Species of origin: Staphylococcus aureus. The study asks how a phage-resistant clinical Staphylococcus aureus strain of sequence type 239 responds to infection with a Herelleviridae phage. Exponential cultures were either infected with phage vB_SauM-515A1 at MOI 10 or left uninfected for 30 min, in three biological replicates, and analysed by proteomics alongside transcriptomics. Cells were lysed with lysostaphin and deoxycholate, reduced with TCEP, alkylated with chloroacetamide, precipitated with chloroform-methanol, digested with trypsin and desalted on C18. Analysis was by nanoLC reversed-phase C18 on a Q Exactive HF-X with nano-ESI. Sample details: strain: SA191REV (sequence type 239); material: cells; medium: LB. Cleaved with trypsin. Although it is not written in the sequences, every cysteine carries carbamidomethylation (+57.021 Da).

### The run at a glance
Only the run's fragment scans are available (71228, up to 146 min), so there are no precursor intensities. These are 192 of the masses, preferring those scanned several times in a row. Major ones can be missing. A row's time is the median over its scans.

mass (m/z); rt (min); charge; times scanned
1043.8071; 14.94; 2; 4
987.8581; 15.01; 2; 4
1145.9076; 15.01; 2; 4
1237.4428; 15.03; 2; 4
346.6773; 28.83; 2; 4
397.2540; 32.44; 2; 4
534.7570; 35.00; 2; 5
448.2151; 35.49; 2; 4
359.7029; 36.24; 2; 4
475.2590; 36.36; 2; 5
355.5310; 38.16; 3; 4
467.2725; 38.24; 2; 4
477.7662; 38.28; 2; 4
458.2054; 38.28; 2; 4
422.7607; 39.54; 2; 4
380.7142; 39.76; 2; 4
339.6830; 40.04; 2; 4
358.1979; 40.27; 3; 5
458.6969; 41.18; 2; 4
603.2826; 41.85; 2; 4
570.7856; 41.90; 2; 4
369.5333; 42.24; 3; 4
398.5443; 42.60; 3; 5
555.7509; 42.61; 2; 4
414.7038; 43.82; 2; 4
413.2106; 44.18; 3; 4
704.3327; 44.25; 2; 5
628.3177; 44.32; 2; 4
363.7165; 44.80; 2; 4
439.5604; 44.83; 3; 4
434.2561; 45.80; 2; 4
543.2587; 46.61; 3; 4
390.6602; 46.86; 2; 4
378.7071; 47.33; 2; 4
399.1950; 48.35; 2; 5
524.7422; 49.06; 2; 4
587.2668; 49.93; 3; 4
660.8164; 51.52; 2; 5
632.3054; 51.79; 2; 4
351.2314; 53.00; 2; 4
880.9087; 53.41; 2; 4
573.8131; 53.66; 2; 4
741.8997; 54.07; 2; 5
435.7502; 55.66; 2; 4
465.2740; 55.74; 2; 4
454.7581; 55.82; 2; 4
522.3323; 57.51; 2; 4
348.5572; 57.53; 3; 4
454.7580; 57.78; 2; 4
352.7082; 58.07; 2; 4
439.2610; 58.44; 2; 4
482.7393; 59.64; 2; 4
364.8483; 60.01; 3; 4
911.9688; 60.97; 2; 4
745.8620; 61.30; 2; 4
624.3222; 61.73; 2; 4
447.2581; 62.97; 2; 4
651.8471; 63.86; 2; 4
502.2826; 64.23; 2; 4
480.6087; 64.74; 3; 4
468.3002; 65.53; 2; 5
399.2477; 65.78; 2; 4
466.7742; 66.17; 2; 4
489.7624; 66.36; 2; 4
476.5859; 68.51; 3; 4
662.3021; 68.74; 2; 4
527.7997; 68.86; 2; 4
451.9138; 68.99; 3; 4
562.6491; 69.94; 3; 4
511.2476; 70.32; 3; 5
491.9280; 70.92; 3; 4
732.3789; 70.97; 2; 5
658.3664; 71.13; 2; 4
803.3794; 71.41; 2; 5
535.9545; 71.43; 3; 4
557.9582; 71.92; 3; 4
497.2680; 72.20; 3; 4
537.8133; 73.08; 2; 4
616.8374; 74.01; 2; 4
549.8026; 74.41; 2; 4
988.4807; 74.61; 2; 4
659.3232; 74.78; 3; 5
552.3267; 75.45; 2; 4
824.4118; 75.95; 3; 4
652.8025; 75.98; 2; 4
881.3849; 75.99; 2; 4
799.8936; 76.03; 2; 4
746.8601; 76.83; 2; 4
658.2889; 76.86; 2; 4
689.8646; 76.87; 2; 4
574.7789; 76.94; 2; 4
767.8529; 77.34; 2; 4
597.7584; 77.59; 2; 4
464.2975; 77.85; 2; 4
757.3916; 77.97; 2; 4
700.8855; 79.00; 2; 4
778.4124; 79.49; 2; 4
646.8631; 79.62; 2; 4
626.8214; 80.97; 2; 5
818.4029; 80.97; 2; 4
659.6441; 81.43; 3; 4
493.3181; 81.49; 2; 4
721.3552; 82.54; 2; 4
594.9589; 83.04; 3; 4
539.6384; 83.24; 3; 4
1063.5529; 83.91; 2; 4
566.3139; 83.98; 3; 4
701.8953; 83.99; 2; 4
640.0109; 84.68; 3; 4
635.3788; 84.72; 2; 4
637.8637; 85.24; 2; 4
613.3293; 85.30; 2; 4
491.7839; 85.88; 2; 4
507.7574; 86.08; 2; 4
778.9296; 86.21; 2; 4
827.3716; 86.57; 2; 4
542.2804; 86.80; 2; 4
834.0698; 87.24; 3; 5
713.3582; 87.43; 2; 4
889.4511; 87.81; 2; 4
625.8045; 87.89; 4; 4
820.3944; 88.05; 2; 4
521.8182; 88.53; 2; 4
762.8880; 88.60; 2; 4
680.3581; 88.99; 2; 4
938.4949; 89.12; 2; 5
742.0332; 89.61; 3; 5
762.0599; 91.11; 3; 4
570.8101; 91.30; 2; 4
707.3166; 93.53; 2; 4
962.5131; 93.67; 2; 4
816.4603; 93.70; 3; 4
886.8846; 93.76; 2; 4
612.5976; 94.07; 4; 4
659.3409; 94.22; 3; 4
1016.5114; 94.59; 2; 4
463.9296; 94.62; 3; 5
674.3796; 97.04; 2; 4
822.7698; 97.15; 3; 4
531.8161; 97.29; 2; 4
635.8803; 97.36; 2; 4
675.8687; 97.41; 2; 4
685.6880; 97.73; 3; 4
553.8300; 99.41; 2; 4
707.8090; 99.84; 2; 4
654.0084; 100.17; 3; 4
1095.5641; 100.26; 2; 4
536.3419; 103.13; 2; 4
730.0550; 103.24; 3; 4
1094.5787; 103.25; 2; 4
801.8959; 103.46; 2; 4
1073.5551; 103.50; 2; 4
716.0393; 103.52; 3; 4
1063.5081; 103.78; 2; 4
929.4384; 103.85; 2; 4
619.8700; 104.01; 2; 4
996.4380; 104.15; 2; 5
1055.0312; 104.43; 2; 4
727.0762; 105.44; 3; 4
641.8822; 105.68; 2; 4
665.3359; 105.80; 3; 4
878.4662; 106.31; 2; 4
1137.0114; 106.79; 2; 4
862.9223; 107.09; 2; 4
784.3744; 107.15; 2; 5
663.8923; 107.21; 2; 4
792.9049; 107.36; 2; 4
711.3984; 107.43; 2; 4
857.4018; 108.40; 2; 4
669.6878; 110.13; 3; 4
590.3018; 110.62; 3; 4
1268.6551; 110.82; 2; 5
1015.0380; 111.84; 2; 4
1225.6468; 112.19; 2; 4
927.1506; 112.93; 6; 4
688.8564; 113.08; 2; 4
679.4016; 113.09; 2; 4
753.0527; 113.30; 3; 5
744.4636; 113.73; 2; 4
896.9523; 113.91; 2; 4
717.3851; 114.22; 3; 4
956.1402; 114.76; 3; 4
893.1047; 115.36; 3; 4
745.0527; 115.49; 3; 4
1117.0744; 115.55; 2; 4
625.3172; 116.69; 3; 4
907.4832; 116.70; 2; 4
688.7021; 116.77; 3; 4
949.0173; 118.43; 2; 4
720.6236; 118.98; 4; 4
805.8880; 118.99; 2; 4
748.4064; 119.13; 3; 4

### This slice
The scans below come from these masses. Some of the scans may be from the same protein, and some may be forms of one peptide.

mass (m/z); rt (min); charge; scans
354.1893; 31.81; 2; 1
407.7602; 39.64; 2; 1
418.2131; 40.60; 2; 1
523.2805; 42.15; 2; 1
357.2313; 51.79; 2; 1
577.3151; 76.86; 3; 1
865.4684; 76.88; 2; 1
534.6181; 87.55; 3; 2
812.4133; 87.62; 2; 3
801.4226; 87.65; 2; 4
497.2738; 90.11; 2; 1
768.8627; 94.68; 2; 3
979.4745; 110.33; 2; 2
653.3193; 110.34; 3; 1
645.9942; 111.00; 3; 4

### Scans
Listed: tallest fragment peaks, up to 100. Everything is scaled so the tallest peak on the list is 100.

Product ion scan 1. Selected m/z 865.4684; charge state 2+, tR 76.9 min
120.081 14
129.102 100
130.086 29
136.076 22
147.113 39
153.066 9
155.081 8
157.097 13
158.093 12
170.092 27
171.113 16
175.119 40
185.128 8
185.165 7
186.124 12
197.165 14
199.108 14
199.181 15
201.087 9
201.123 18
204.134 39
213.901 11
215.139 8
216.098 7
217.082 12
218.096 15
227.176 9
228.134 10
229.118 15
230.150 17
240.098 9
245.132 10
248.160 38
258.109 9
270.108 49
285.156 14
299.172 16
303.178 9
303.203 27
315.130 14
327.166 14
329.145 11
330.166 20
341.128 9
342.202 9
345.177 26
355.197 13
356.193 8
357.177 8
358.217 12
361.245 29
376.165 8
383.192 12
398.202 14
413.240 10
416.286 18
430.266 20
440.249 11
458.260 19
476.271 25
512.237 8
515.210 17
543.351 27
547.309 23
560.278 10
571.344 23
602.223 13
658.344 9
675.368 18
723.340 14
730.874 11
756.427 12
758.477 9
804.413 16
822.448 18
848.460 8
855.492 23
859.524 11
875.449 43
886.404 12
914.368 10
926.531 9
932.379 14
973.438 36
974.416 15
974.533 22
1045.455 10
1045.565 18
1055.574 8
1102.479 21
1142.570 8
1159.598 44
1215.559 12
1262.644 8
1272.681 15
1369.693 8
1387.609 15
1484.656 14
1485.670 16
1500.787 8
Putative peptide: KTDLINAVAEQADLTK
Match confidence: 99%
Fragment assignments: y(1)-H2O+ (129.102) | y(1)-NH3+ (130.086) | y(1)+ (147.113) | b(2)+ (230.150) | y(2)+ (248.160) | int. NAV (285.156) | int. INA (299.172) | int. QAD (315.130) | b(3)-H2O+ (327.166) | int. AEQ (329.145) | int. TDL (330.166) | int. DLI (342.202) | b(3)+ (345.177) | int. NAVA (356.193) | y(3)+ (361.245) | a(4)+ (430.266) | b(4)-H2O+ (440.249) | b(4)+ (458.260) | y(4)+ (476.271) | a(5)+ (543.351) | y(5)+ (547.309) | b(5)+ (571.344) | y(6)-NH3+ (658.344) | y(6)+ (675.368) | b(7)+ (756.427) | y(7)+ (804.413) | b(8)+ (855.492) | y(8)+ (875.449) | b(9)+ (926.531) | b(10)+ (1055.574) | y(11)-NH3+ (1142.570) | y(11)+ (1159.598) | y(12)+ (1272.681) | b(13)+ (1369.693) | y(14)+ (1500.787)

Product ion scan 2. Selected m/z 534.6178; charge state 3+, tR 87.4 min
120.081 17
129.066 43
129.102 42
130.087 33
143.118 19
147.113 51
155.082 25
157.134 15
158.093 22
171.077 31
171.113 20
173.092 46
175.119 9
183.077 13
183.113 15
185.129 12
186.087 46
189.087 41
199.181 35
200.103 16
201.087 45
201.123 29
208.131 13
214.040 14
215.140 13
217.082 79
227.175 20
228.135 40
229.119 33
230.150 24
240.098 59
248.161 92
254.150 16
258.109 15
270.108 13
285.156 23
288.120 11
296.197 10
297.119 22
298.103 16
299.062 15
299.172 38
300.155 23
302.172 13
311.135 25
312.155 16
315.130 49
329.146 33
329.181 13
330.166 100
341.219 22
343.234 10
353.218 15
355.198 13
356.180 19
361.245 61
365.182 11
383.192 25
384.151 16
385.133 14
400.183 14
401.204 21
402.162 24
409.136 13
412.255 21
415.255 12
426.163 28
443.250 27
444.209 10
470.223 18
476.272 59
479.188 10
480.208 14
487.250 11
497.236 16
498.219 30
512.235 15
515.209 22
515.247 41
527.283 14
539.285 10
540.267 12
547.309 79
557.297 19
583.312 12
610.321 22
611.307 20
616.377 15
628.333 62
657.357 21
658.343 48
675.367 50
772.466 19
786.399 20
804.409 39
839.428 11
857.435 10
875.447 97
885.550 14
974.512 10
Compared with scan 1, this peptide measures about 128.09 Da lighter. The peaks in common include scan 1's y(1)+, y(2)+, y(3)+, y(4)+, y(5)+, y(6)+, y(7)+ and y(8)+. Moved by the same mass: scan 1's b(3)+ to 217.082 (b(2)+ here), b(4)+ to 330.166 (b(3)+ here), b(5)+ to 443.250 (b(4)+ here), b(7)+ to 628.333 (b(6)+ here).
Putative peptide: TDLINAVAEQADLTK
Match confidence: 99%
Fragment assignments: y(1)-H2O+ (129.102) | y(1)-NH3+ (130.087) | int. AV-CO (143.118) | y(1)+ (147.113) | int. NA-CO (158.093) | int. AV (171.113) | int. AE-CO (173.092) | int. AE-H2O (183.077) | int. NA (186.087) | a(2)+ (189.087) | int. LI-CO (199.181) | int. QA (200.103) | int. AE (201.087) | int. DL-CO (201.123) | int. LT (215.140) | b(2)+ (217.082) | int. LI (227.175) | int. IN (228.135) | int. DL (229.119) | y(2)-H2O+ (230.150) | int. EQ-H2O (240.098) | y(2)+ (248.161) | int. EQ (258.109) | int. NAV (285.156) | int. INA (299.172) | int. VAE (300.155) | a(3)+ (302.172) | int. AEQ-H2O (311.135) | b(3)-H2O+ (312.155) | int. QAD (315.130) | int. AEQ (329.146) | y(6)-H2O++ (329.181) | b(3)+ (330.166) | int. LIN (341.219) | y(3)-H2O+ (343.234) | y(3)+ (361.245) | int. AEQA (400.183) | int. ADLT (401.204) | int. LINA (412.255) | a(4)+ (415.255) | b(4)+ (443.250) | y(4)+ (476.272) | b(5)-H2O+ (539.285) | b(5)-NH3+ (540.267) | y(5)+ (547.309) | b(5)+ (557.297) | b(6)-H2O+ (610.321) | b(6)-NH3+ (611.307) | b(6)+ (628.333) | y(6)-H2O+ (657.357) | y(6)-NH3+ (658.343) | y(6)+ (675.367) | y(7)-H2O+ (786.399) | y(7)+ (804.409) | y(8)-H2O+ (857.435) | y(8)+ (875.447) | y(9)+ (974.512)

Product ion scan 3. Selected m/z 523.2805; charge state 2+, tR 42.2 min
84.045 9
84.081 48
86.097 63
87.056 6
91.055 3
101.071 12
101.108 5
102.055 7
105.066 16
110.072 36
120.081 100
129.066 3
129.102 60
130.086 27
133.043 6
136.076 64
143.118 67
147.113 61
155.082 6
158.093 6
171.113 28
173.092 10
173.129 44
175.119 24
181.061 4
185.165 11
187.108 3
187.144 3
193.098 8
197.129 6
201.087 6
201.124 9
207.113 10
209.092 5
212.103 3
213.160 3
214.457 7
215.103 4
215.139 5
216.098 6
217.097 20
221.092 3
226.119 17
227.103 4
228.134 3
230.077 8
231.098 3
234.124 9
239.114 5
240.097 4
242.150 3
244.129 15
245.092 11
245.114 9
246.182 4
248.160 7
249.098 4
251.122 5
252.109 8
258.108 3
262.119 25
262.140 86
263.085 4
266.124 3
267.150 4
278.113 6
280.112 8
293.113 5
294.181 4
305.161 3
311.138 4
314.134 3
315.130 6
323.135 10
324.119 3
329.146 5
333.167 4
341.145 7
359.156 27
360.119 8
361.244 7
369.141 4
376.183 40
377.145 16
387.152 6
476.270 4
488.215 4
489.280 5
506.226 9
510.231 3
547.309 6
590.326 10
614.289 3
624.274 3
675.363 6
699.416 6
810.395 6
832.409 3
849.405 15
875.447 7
Against scan 2, the neutral mass is about 556.29 Da lighter. The peaks in common include scan 2's y(1)+, y(2)+, y(3)+, y(4)+, y(5)+, y(6)+ and y(8)+.
Putative peptide: AVAEQADLTK
Match confidence: 95%
Fragment assignments: imm(E-H2O) (84.045) | imm(K-NH3) (84.081) | imm(L/I) (86.097) | imm(Q) (101.071) | imm(K) (101.108) | imm(E) (102.055) | y(1)-H2O+ (129.102) | y(1)-NH3+ (130.086) | a(2)+ (143.118) | y(1)+ (147.113) | b(2)+ (171.113) | b(3)+ (242.150) | y(2)+ (248.160) | int. QAD (315.130) | int. AEQ (329.146) | y(3)+ (361.244) | y(4)+ (476.270) | y(5)+ (547.309) | y(6)+ (675.363) | y(8)+ (875.447)

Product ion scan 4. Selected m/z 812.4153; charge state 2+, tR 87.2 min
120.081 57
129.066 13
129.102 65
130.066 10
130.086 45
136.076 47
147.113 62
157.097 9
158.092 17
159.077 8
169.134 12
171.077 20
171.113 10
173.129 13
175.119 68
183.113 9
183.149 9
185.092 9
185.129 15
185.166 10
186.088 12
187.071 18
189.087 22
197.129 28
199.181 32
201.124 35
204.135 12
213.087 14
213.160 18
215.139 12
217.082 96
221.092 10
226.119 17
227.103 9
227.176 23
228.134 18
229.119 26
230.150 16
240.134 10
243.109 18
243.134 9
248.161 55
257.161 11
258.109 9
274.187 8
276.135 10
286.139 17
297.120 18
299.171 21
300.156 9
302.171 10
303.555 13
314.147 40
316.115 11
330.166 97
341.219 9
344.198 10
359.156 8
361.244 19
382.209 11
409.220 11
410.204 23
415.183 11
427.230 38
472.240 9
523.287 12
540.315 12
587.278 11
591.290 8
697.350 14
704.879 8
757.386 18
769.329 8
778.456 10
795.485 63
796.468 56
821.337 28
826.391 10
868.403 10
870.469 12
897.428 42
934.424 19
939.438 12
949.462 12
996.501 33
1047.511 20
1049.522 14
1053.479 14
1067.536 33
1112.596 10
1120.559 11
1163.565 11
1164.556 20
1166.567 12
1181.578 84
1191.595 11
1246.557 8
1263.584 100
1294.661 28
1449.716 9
Compared with scan 2, the neutral mass is about 21.98 Da heavier. Shared peaks include that scan's b(2)+, b(3)+, y(1)+, y(2)+ and y(3)+. Moved by the same mass: that scan's y(6)+ to 697.350, y(7)+ to 826.391, y(8)+ to 897.428, y(9)+ to 996.501.
Putative peptide: TDLINAVAEQADLTK and a sodium ion in place of a proton (+21.982 Da), position not fixed by the fragments
Match confidence: 90%
Fragment assignments: y(1)-H2O+ (129.102) | y(1)-NH3+ (130.086) | y(1)+ (147.113) | a(2)+ (189.087) | b(2)+ (217.082) | y(2)-H2O+ (230.150) | y(2)+ (248.161) | int. INA (299.171) | int. VAE (300.156) | a(3)+ (302.171) | b(3)+ (330.166) | int. LIN (341.219) | y(3)+ (361.244) | y(11)++ (591.290) | y(6)+ (697.350) | y(7)+ (826.391) | y(8)+ (897.428) | y(9)+ (996.501) | y(10)-H2O+ (1049.522) | y(10)+ (1067.536) | y(11)-H2O+ (1163.565) | y(11)-NH3+ (1164.556) | y(11)+ (1181.578) | b(12)-NH3+ (1246.557) | b(12)+ (1263.584) | y(12)+ (1294.661)

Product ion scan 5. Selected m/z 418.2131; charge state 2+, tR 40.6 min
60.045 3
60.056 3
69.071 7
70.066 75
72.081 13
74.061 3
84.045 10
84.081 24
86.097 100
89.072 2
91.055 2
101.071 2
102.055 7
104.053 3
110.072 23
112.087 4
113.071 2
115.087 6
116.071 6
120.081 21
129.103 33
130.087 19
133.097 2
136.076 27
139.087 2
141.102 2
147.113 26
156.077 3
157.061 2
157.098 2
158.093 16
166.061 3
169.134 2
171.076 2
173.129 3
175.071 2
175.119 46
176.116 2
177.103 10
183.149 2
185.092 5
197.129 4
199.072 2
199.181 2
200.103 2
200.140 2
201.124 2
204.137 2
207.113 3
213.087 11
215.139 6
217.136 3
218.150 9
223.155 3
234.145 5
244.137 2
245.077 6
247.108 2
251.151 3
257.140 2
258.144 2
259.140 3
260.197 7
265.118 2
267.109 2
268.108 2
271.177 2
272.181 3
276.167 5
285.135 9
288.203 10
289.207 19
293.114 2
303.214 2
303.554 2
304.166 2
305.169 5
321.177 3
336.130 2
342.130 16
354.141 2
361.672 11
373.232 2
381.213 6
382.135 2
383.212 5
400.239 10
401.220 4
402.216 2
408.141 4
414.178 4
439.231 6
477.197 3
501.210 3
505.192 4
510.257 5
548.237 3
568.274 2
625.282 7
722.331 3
Putative peptide: IPDEYAK
Match confidence: 99%
Fragment assignments: imm(P) (70.066) | imm(E-H2O) (84.045) | imm(K-NH3) (84.081) | imm(L/I) (86.097) | imm(E) (102.055) | y(1)-H2O+ (129.103) | y(1)-NH3+ (130.087) | imm(Y) (136.076) | y(1)+ (147.113) | a(2)+ (183.149) | y(2)-H2O+ (200.140) | y(2)-NH3+ (201.124) | y(2)+ (218.150) | int. PDE (342.130) | y(6)++ (361.672) | y(3)+ (381.213) | int. DEY (408.141) | int. PDEY (505.192) | y(4)+ (510.257) | y(5)+ (625.282) | y(6)+ (722.331)

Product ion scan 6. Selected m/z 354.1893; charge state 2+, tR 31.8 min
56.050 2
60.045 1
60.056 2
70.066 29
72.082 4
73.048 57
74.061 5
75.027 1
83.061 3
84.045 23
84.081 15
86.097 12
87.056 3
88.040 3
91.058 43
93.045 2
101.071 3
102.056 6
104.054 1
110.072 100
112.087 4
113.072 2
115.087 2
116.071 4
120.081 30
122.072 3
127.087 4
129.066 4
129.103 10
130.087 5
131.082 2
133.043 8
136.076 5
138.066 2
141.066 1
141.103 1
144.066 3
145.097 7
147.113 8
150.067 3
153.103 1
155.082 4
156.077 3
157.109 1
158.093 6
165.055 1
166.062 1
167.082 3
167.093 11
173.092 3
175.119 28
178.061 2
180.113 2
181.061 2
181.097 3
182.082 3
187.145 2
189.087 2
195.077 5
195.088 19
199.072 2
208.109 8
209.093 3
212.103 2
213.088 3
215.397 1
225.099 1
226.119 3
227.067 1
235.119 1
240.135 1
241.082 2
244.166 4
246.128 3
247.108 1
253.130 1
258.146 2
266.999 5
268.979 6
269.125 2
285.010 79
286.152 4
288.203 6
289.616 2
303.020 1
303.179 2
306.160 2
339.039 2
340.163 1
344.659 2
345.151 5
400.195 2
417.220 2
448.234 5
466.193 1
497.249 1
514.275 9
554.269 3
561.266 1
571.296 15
Putative peptide: no peptide assigned

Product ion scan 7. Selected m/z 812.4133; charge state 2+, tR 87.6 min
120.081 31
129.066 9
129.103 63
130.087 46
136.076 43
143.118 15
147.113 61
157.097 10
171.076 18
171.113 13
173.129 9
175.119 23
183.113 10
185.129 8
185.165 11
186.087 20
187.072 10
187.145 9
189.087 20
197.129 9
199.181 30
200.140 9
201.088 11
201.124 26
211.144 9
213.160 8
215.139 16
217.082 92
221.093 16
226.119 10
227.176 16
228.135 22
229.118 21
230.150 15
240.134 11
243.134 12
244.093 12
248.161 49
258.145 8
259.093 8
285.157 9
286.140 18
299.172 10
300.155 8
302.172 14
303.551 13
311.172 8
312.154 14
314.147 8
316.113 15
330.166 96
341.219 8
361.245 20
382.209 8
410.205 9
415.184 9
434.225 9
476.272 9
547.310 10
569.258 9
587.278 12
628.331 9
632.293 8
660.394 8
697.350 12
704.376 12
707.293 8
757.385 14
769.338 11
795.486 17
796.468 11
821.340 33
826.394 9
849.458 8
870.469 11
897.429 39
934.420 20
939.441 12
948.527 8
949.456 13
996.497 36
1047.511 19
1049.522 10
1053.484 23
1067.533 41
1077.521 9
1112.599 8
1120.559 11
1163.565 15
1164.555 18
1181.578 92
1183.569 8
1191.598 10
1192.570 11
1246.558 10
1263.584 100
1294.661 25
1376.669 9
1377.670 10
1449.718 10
The same precursor as scan 4 and at about the same time. A modification may sit on another residue here, which would move the fragments between the two sites. The peaks in common include that scan's y(2)+, y(3)+, y(7)+, y(8)+, y(9)+, y(10)+, y(11)+ and y(12)+.
Putative peptide: TDLINAVAEQADLTK with a sodium ion in place of a proton (+21.982 Da); the site is not settled
Match confidence: 90%
Fragment assignments: y(1)-H2O+ (129.103) | y(1)-NH3+ (130.087) | int. AV-CO (143.118) | y(1)+ (147.113) | int. AV (171.113) | int. NA (186.087) | int. AD (187.072) | int. LT-CO (187.145) | a(2)+ (189.087) | int. LT-H2O (197.129) | int. LI-CO (199.181) | int. IN-CO (200.140) | int. DL-CO (201.124) | int. LT (215.139) | b(2)+ (217.082) | int. LI (227.176) | int. IN (228.135) | int. DL (229.118) | y(2)-H2O+ (230.150) | y(2)+ (248.161) | int. NAV (285.157) | int. INA (299.172) | int. ADL (300.155) | a(3)+ (302.172) | b(3)-H2O+ (312.154) | b(3)+ (330.166) | int. LIN (341.219) | y(3)+ (361.245) | y(4)+ (476.272) | y(5)+ (547.310) | b(6)+ (628.331) | y(13)++ (704.376) | y(7)+ (826.394) | y(8)+ (897.429) | b(9)+ (949.456) | y(9)+ (996.497) | y(10)-H2O+ (1049.522) | y(10)+ (1067.533) | b(10)+ (1077.521) | y(11)-H2O+ (1163.565) | y(11)-NH3+ (1164.555) | y(11)+ (1181.578) | b(12)-NH3+ (1246.558) | b(12)+ (1263.584) | y(12)+ (1294.661) | b(13)+ (1376.669) | b(13)+ 13C (1377.670)

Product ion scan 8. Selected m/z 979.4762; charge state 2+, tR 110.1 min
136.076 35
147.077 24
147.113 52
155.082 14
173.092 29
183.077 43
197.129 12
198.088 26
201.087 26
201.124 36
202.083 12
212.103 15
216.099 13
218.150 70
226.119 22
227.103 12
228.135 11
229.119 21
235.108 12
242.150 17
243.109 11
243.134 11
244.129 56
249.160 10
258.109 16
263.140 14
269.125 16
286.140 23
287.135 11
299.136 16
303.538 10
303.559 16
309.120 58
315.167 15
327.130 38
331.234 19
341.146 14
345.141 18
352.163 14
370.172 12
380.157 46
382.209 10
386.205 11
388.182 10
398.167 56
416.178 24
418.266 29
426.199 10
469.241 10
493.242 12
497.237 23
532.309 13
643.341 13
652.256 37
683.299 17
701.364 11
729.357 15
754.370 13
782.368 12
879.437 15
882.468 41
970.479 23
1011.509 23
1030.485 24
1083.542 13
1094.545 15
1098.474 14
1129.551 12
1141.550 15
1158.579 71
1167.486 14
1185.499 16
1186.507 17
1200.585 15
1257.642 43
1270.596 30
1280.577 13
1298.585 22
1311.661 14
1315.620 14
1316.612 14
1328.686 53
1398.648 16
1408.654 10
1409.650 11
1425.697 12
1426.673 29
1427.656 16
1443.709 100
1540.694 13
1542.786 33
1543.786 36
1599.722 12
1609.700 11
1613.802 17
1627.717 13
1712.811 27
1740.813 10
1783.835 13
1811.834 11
Putative peptide: EAGSAVDAVFESIQNSLAK with a sodium ion in place of a proton (+21.982 Da); the site is not settled
Match confidence: 90%
Fragment assignments: y(1)+ (147.113) | a(2)+ (173.092) | b(2)-H2O+ (183.077) | int. AGS-H2O (198.088) | b(2)+ (201.087) | y(2)-NH3+ (201.124) | int. NS (202.083) | int. AGS (216.099) | y(2)+ (218.150) | int. IQ (242.150) | int. QN (243.109) | b(3)+ (258.109) | int. AVD (286.140) | int. AGSA (287.135) | int. NSL (315.167) | b(4)-H2O+ (327.130) | y(3)+ (331.234) | b(4)+ (345.141) | int. NSLA (386.205) | a(5)+ (388.182) | b(5)-H2O+ (398.167) | b(5)+ (416.178) | y(4)+ (418.266) | b(6)-H2O+ (497.237) | y(5)+ (532.309) | y(6)-NH3+ (643.341) | b(8)-H2O+ (683.299) | b(9)-H2O+ (782.368) | y(17)++ (879.437) | parent-H2O++ (970.479) | y(9)+ (1011.509) | b(11)+ (1098.474) | y(10)-NH3+ (1141.550) | y(10)+ (1158.579) | b(12)-H2O+ (1167.486) | b(12)+ (1185.499) | b(12)+ 13C (1186.507) | y(11)+ (1257.642) | a(13)+ (1270.596) | b(13)-H2O+ (1280.577) | b(13)+ (1298.585) | y(12)-NH3+ (1311.661) | y(12)+ (1328.686) | y(13)-H2O+ (1425.697) | y(13)+ (1443.709) | b(15)+ (1540.694) | y(14)+ (1542.786) | y(14)+ 13C (1543.786) | a(16)+ (1599.722) | b(16)-H2O+ (1609.700) | y(15)+ (1613.802) | b(16)+ (1627.717) | a(17)+ (1712.811) | b(17)+ (1740.813) | b(18)+ (1811.834)

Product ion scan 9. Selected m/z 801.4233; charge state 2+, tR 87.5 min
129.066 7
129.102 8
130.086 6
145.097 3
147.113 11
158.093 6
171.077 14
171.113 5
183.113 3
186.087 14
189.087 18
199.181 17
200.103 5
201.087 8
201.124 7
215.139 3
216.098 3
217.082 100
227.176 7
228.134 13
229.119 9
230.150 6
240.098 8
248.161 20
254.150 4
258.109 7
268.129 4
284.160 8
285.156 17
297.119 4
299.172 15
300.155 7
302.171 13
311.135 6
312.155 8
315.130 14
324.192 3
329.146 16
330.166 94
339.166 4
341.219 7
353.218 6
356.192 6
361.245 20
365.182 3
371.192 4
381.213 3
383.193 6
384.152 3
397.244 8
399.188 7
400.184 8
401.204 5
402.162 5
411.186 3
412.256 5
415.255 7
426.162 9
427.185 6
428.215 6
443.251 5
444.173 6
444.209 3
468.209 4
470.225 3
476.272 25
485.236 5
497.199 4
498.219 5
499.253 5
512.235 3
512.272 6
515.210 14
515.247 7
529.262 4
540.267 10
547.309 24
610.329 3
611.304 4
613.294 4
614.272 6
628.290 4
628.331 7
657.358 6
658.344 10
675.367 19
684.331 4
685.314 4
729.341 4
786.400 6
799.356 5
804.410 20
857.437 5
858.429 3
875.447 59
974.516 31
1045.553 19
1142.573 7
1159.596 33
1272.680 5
The same neutral mass as scan 2, in a different charge state and at about the same time. The peaks in common include scan 2's y(2)+, y(3)+, y(4)+, y(5)+, y(6)+, y(7)+, y(8)+ and y(9)+.
Putative peptide: TDLINAVAEQADLTK
Match confidence: 99%
Fragment assignments: y(1)-H2O+ (129.102) | y(1)-NH3+ (130.086) | y(1)+ (147.113) | int. NA-CO (158.093) | int. AV (171.113) | int. NA (186.087) | a(2)+ (189.087) | int. LI-CO (199.181) | int. QA (200.103) | int. AE (201.087) | int. DL-CO (201.124) | int. LT (215.139) | b(2)+ (217.082) | int. LI (227.176) | int. IN (228.134) | int. DL (229.119) | y(2)-H2O+ (230.150) | int. EQ-H2O (240.098) | y(2)+ (248.161) | int. EQ (258.109) | int. NAV (285.156) | int. INA (299.172) | int. VAE (300.155) | a(3)+ (302.171) | int. AEQ-H2O (311.135) | b(3)-H2O+ (312.155) | int. QAD (315.130) | int. AEQ (329.146) | b(3)+ (330.166) | int. LIN (341.219) | int. NAVA (356.192) | y(3)+ (361.245) | int. AVAE (371.192) | int. AEQA (400.184) | int. ADLT (401.204) | int. LINA (412.256) | a(4)+ (415.255) | int. VAEQ (428.215) | b(4)+ (443.251) | int. EQAD (444.173) | y(4)+ (476.272) | b(5)-NH3+ (540.267) | y(5)+ (547.309) | b(6)-NH3+ (611.304) | b(6)+ (628.331) | y(6)-H2O+ (657.358) | y(6)-NH3+ (658.344) | y(6)+ (675.367) | y(7)-H2O+ (786.400) | y(7)+ (804.410) | y(8)-H2O+ (857.437) | y(8)+ (875.447) | y(9)+ (974.516) | y(10)+ (1045.553) | y(11)-NH3+ (1142.573) | y(11)+ (1159.596) | y(12)+ (1272.680)

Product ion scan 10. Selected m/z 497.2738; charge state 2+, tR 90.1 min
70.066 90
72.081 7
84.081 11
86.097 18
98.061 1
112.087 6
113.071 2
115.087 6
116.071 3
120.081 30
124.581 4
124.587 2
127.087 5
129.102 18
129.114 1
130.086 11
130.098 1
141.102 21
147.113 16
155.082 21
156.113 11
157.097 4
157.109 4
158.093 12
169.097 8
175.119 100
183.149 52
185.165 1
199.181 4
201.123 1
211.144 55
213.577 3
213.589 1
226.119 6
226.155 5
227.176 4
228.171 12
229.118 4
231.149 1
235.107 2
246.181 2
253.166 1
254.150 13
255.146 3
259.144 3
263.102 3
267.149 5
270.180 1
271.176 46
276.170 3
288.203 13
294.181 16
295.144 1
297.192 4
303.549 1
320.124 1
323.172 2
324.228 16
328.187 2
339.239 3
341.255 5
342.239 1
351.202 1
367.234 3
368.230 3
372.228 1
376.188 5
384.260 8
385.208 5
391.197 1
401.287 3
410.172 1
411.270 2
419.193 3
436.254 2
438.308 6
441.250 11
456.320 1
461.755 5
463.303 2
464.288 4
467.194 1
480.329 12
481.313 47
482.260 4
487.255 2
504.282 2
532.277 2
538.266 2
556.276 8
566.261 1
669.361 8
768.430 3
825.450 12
Putative peptide: APGVIDFFK
Match confidence: 98%
Fragment assignments: imm(P) (70.066) | imm(V) (72.081) | imm(K-NH3) (84.081) | imm(L/I) (86.097) | imm(F) (120.081) | y(1)-H2O+ (129.102) | y(1)-NH3+ (130.086) | a(2)+ (141.102) | y(1)+ (147.113) | b(2)+ (169.097) | b(3)+ (226.119) | int. PGV (254.150) | int. GVI (270.180) | y(2)-H2O+ (276.170) | y(2)+ (294.181) | int. VID (328.187) | int. PGVI (367.234) | int. IDF (376.188) | int. GVID (385.208) | int. DFF (410.172) | y(3)+ (441.250) | y(8)++ (461.755) | int. PGVID (482.260) | y(4)-H2O+ (538.266) | y(4)+ (556.276) | y(5)+ (669.361) | y(6)+ (768.430) | y(7)+ (825.450)

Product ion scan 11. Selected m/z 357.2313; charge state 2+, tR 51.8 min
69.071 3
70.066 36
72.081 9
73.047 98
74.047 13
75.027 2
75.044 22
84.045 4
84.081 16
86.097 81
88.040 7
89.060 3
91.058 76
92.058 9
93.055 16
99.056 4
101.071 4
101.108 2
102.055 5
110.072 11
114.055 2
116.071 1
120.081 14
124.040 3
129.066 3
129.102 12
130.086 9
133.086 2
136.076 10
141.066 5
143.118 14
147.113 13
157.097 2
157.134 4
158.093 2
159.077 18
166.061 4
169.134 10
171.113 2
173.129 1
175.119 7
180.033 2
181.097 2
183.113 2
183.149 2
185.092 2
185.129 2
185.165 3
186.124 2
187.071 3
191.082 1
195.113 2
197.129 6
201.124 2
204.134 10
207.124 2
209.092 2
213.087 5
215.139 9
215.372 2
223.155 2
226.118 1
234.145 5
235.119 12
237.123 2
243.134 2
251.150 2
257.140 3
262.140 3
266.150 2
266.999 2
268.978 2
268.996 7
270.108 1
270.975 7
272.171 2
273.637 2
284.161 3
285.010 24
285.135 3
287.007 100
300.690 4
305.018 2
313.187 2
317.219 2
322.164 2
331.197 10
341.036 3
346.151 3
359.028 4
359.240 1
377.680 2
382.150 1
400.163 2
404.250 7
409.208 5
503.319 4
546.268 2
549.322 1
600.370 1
Putative peptide: IPVSIGK
Match confidence: 99%
Fragment assignments: imm(P) (70.066) | imm(V) (72.081) | imm(K-NH3) (84.081) | imm(L/I) (86.097) | imm(K) (101.108) | y(1)-H2O+ (129.102) | y(1)-NH3+ (130.086) | y(1)+ (147.113) | a(2)+ (183.149) | y(2)-H2O+ (186.124) | y(2)+ (204.134) | int. PVS-H2O (266.150) | int. PVS (284.161) | y(6)++ (300.690) | y(3)+ (317.219) | y(4)+ (404.250) | y(5)+ (503.319) | y(6)+ (600.370)

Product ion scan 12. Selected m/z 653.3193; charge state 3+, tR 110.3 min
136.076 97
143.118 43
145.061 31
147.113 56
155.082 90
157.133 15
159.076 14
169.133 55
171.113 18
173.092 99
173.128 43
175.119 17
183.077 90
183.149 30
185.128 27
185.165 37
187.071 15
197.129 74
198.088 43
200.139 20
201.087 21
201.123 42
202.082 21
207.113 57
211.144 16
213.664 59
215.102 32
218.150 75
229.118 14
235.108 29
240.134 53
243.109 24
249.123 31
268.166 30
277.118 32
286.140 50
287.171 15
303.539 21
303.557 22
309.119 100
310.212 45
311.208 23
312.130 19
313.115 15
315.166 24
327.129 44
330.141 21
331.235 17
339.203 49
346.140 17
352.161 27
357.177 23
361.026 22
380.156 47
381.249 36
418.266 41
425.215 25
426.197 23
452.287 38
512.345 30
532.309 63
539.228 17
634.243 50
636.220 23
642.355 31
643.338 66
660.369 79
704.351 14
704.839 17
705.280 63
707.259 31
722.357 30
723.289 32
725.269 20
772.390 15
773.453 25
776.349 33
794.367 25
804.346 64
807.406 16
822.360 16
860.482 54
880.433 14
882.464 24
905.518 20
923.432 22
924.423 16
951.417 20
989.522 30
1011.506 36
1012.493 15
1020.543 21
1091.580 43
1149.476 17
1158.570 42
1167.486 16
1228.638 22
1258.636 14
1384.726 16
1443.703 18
The same neutral mass as scan 8, at another charge and at about the same time. A modification may sit on another residue here, which would move the fragments between the two sites. The peaks in common include that scan's b(2)+, y(1)+, y(2)+, y(3)+, y(4)+, y(5)+ and y(13)+.
Putative peptide: EAGSAVDAVFESIQNSLAK plus a sodium ion in place of a proton (+21.982 Da), site not determined
Match confidence: 90%
Fragment assignments: y(1)+ (147.113) | a(2)+ (173.092) | b(2)-H2O+ (183.077) | y(2)-H2O+ (200.139) | b(2)+ (201.087) | y(2)-NH3+ (201.123) | y(2)+ (218.150) | int. QNS-H2O (312.130) | int. NSL (315.166) | b(4)-H2O+ (327.129) | int. QNS (330.141) | y(3)+ (331.235) | y(4)+ (418.266) | y(5)+ (532.309) | b(7)-H2O+ (634.243) | y(6)-H2O+ (642.355) | y(6)-NH3+ (643.338) | y(6)+ (660.369) | b(8)-H2O+ (705.280) | y(13)++ (722.357) | b(8)+ (723.289) | y(7)+ (773.453) | a(9)+ (794.367) | b(9)-H2O+ (804.346) | y(15)++ (807.406) | b(9)+ (822.360) | y(8)+ (860.482) | b(10)-H2O+ (951.417) | y(9)+ (989.522) | b(12)-H2O+ (1167.486) | y(13)+ (1443.703)

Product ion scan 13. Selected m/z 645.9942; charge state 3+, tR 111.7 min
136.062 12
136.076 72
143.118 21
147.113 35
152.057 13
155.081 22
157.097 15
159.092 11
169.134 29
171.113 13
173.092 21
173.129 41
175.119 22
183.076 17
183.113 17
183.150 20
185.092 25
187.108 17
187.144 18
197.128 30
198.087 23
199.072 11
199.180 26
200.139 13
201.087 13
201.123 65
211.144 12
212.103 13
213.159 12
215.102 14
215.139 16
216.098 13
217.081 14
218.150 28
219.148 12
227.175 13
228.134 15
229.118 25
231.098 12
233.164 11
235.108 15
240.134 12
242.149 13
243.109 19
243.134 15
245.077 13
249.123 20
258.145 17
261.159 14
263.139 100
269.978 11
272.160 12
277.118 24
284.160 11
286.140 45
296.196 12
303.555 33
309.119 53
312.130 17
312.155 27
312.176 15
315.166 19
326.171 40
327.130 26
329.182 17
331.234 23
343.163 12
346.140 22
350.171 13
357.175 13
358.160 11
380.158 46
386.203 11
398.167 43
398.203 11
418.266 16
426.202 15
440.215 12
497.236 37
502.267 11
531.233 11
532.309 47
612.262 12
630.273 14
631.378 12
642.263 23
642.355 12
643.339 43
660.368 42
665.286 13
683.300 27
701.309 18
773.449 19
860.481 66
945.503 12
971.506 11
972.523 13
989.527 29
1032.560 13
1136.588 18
Against scan 12, this peptide measures about 21.98 Da lighter. Recurring here: scan 12's y(2)+, y(3)+, y(4)+, y(5)+, y(6)+, y(7)+, y(8)+ and y(9)+. Shifted by that mass: that scan's b(8)+ to 701.309.
Putative peptide: EAGSAVDAVFESIQNSLAK
Match confidence: 99%
Fragment assignments: y(1)+ (147.113) | a(2)+ (173.092) | b(2)-H2O+ (183.076) | int. AGS-H2O (198.087) | y(2)-H2O+ (200.139) | b(2)+ (201.087) | y(2)-NH3+ (201.123) | int. AGS (216.098) | y(2)+ (218.150) | y(5)-NH3++ (258.145) | int. SLA (272.160) | int. AVD (286.140) | int. NSL (315.166) | b(4)-H2O+ (327.130) | int. SIQ (329.182) | y(3)+ (331.234) | int. AVDA (357.175) | int. NSLA (386.203) | b(5)-H2O+ (398.167) | y(4)+ (418.266) | b(6)-H2O+ (497.236) | y(5)+ (532.309) | b(7)-H2O+ (612.262) | b(7)+ (630.273) | y(6)-H2O+ (642.355) | y(6)-NH3+ (643.339) | y(6)+ (660.368) | b(8)-H2O+ (683.300) | b(8)+ (701.309) | y(7)+ (773.449) | y(8)+ (860.481) | y(9)+ (989.527) | y(10)+ (1136.588)

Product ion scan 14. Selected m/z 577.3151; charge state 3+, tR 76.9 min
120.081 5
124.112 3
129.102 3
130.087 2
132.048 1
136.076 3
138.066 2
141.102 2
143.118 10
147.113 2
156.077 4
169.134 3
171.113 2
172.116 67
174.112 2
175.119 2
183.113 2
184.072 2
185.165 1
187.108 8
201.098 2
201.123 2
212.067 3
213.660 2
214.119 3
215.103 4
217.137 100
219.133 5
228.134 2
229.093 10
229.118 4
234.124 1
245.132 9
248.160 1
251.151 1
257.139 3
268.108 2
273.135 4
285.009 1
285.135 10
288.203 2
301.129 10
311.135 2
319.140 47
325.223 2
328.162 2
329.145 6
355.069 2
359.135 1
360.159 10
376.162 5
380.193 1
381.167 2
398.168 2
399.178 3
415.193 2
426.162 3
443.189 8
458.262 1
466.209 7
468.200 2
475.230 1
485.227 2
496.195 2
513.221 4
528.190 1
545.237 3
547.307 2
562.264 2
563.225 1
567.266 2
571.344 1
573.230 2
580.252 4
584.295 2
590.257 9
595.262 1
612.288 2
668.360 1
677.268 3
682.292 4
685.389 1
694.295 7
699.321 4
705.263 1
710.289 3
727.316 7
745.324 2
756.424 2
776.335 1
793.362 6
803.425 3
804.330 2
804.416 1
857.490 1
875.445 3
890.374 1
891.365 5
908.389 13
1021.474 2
The same neutral mass as scan 1, in a different charge state and at about the same time. Shared peaks include that scan's b(4)+, b(5)+, b(7)+, y(1)+, y(2)+, y(5)+, y(7)+ and y(8)+.
Putative peptide: KTDLINAVAEQADLTK
Match confidence: 80%
Fragment assignments: y(1)-H2O+ (129.102) | y(1)-NH3+ (130.087) | y(1)+ (147.113) | y(2)+ (248.160) | b(4)+ (458.262) | y(5)+ (547.307) | b(5)+ (571.344) | b(6)-NH3+ (668.360) | b(6)+ (685.389) | b(7)+ (756.424) | y(7)+ (804.416) | y(8)+ (875.445)

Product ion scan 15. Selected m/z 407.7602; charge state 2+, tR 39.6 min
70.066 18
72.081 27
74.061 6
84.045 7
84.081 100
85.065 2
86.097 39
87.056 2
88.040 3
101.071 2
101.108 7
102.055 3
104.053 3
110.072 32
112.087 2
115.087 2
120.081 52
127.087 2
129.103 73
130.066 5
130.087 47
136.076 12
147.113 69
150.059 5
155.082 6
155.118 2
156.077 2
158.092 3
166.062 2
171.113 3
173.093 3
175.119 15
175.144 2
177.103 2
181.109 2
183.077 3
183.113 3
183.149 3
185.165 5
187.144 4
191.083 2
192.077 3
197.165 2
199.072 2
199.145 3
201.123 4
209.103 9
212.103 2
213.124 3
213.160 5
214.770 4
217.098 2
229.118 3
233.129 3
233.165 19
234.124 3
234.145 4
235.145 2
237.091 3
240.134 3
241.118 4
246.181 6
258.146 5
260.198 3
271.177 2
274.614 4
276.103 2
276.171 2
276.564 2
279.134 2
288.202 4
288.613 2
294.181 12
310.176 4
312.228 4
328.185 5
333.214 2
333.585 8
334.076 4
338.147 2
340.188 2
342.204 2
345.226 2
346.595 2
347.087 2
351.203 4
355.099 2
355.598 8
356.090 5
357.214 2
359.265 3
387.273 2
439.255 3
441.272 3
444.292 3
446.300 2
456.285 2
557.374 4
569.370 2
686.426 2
Putative peptide: none found

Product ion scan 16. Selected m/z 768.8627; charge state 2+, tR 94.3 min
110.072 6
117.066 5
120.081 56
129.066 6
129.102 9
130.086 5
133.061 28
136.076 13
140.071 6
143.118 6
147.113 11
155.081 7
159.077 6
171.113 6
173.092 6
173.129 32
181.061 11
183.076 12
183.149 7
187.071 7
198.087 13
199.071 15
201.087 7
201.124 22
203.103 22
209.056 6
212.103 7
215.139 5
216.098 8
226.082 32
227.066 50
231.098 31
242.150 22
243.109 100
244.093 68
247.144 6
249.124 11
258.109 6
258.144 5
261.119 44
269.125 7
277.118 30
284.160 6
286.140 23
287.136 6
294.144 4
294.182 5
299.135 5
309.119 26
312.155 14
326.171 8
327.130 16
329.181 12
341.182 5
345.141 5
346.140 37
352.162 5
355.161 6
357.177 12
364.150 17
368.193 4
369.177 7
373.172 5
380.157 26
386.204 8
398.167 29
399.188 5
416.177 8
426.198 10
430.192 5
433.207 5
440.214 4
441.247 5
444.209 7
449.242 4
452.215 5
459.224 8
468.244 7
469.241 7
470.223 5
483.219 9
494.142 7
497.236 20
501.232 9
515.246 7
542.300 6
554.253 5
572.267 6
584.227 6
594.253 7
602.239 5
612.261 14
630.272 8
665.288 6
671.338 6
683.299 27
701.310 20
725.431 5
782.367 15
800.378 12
Relative to scan 13, this peptide measures about 399.25 Da lighter. Shared peaks include that scan's b(2)+, b(7)+ and b(8)+. Shifted by that mass: scan 13's y(5)+ to 133.061 (y(1)+ here), y(6)+ to 261.119 (y(2)+ here).
Putative peptide: EAGSAVDAVFESIQN
Match confidence: 99%
Fragment assignments: imm(F) (120.081) | y(1)+ (133.061) | a(2)+ (173.092) | b(2)-H2O+ (183.076) | int. AGS-H2O (198.087) | b(2)+ (201.087) | int. AGS (216.098) | y(2)-H2O+ (243.109) | y(2)-NH3+ (244.093) | b(3)+ (258.109) | int. SAV (258.144) | y(2)+ (261.119) | int. AVD (286.140) | int. AGSA (287.136) | b(4)-H2O+ (327.130) | int. SIQ (329.181) | b(4)+ (345.141) | int. FES-H2O (346.140) | y(3)-NH3+ (357.177) | int. FES (364.150) | int. SAVD (373.172) | b(5)-H2O+ (398.167) | b(5)+ (416.177) | int. DAVF (433.207) | y(4)-NH3+ (444.209) | b(6)-H2O+ (497.236) | b(6)+ (515.246) | y(5)-H2O+ (572.267) | b(7)-H2O+ (612.261) | b(7)+ (630.272) | b(8)-H2O+ (683.299) | b(8)+ (701.310) | b(9)-H2O+ (782.367) | b(9)+ (800.378)

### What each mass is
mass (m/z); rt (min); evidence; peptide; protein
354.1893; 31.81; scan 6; no label; -
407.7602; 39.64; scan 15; no label; -
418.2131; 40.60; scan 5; IPDEYAK; Membrane protein (W8UVT9)
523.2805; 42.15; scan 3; AVAEQADLTK; hup
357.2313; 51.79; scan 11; IPVSIGK; Membrane protein (W8UVT9)
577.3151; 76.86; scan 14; KTDLINAVAEQADLTK (uncertain); hup, if the peptide is right
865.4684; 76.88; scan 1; KTDLINAVAEQADLTK; hup
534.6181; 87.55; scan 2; TDLINAVAEQADLTK; hup
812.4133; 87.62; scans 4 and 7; TDLINAVAEQADLTK, carrying a sodium ion in place of a proton (+21.982 Da) at an undetermined site; hup
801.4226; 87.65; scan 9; TDLINAVAEQADLTK; hup
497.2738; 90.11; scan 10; APGVIDFFK; Membrane protein (W8UVT9)
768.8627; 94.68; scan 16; EAGSAVDAVFESIQN; hup
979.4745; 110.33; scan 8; EAGSAVDAVFESIQNSLAK with a sodium ion in place of a proton (+21.982 Da); the site is not settled; hup
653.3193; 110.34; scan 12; EAGSAVDAVFESIQNSLAK + a sodium ion in place of a proton (+21.982 Da) (site open); hup
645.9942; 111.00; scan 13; EAGSAVDAVFESIQNSLAK; hup

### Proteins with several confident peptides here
- Scans 1, 2, 3, 4, 7, 8, 9, 12, 13 and 16: 5 peptides of DNA-binding protein HU (hup, Q99U17). These scans cover residues 3-18 and 20-38 of its 90 residues. Scan 14 may belong here too.
- Scans 5, 10 and 11: 3 peptides of Membrane protein (ACR79_07140, W8UVT9). These scans cover residues 271-277, 309-317 and 426-432 of its 456 residues.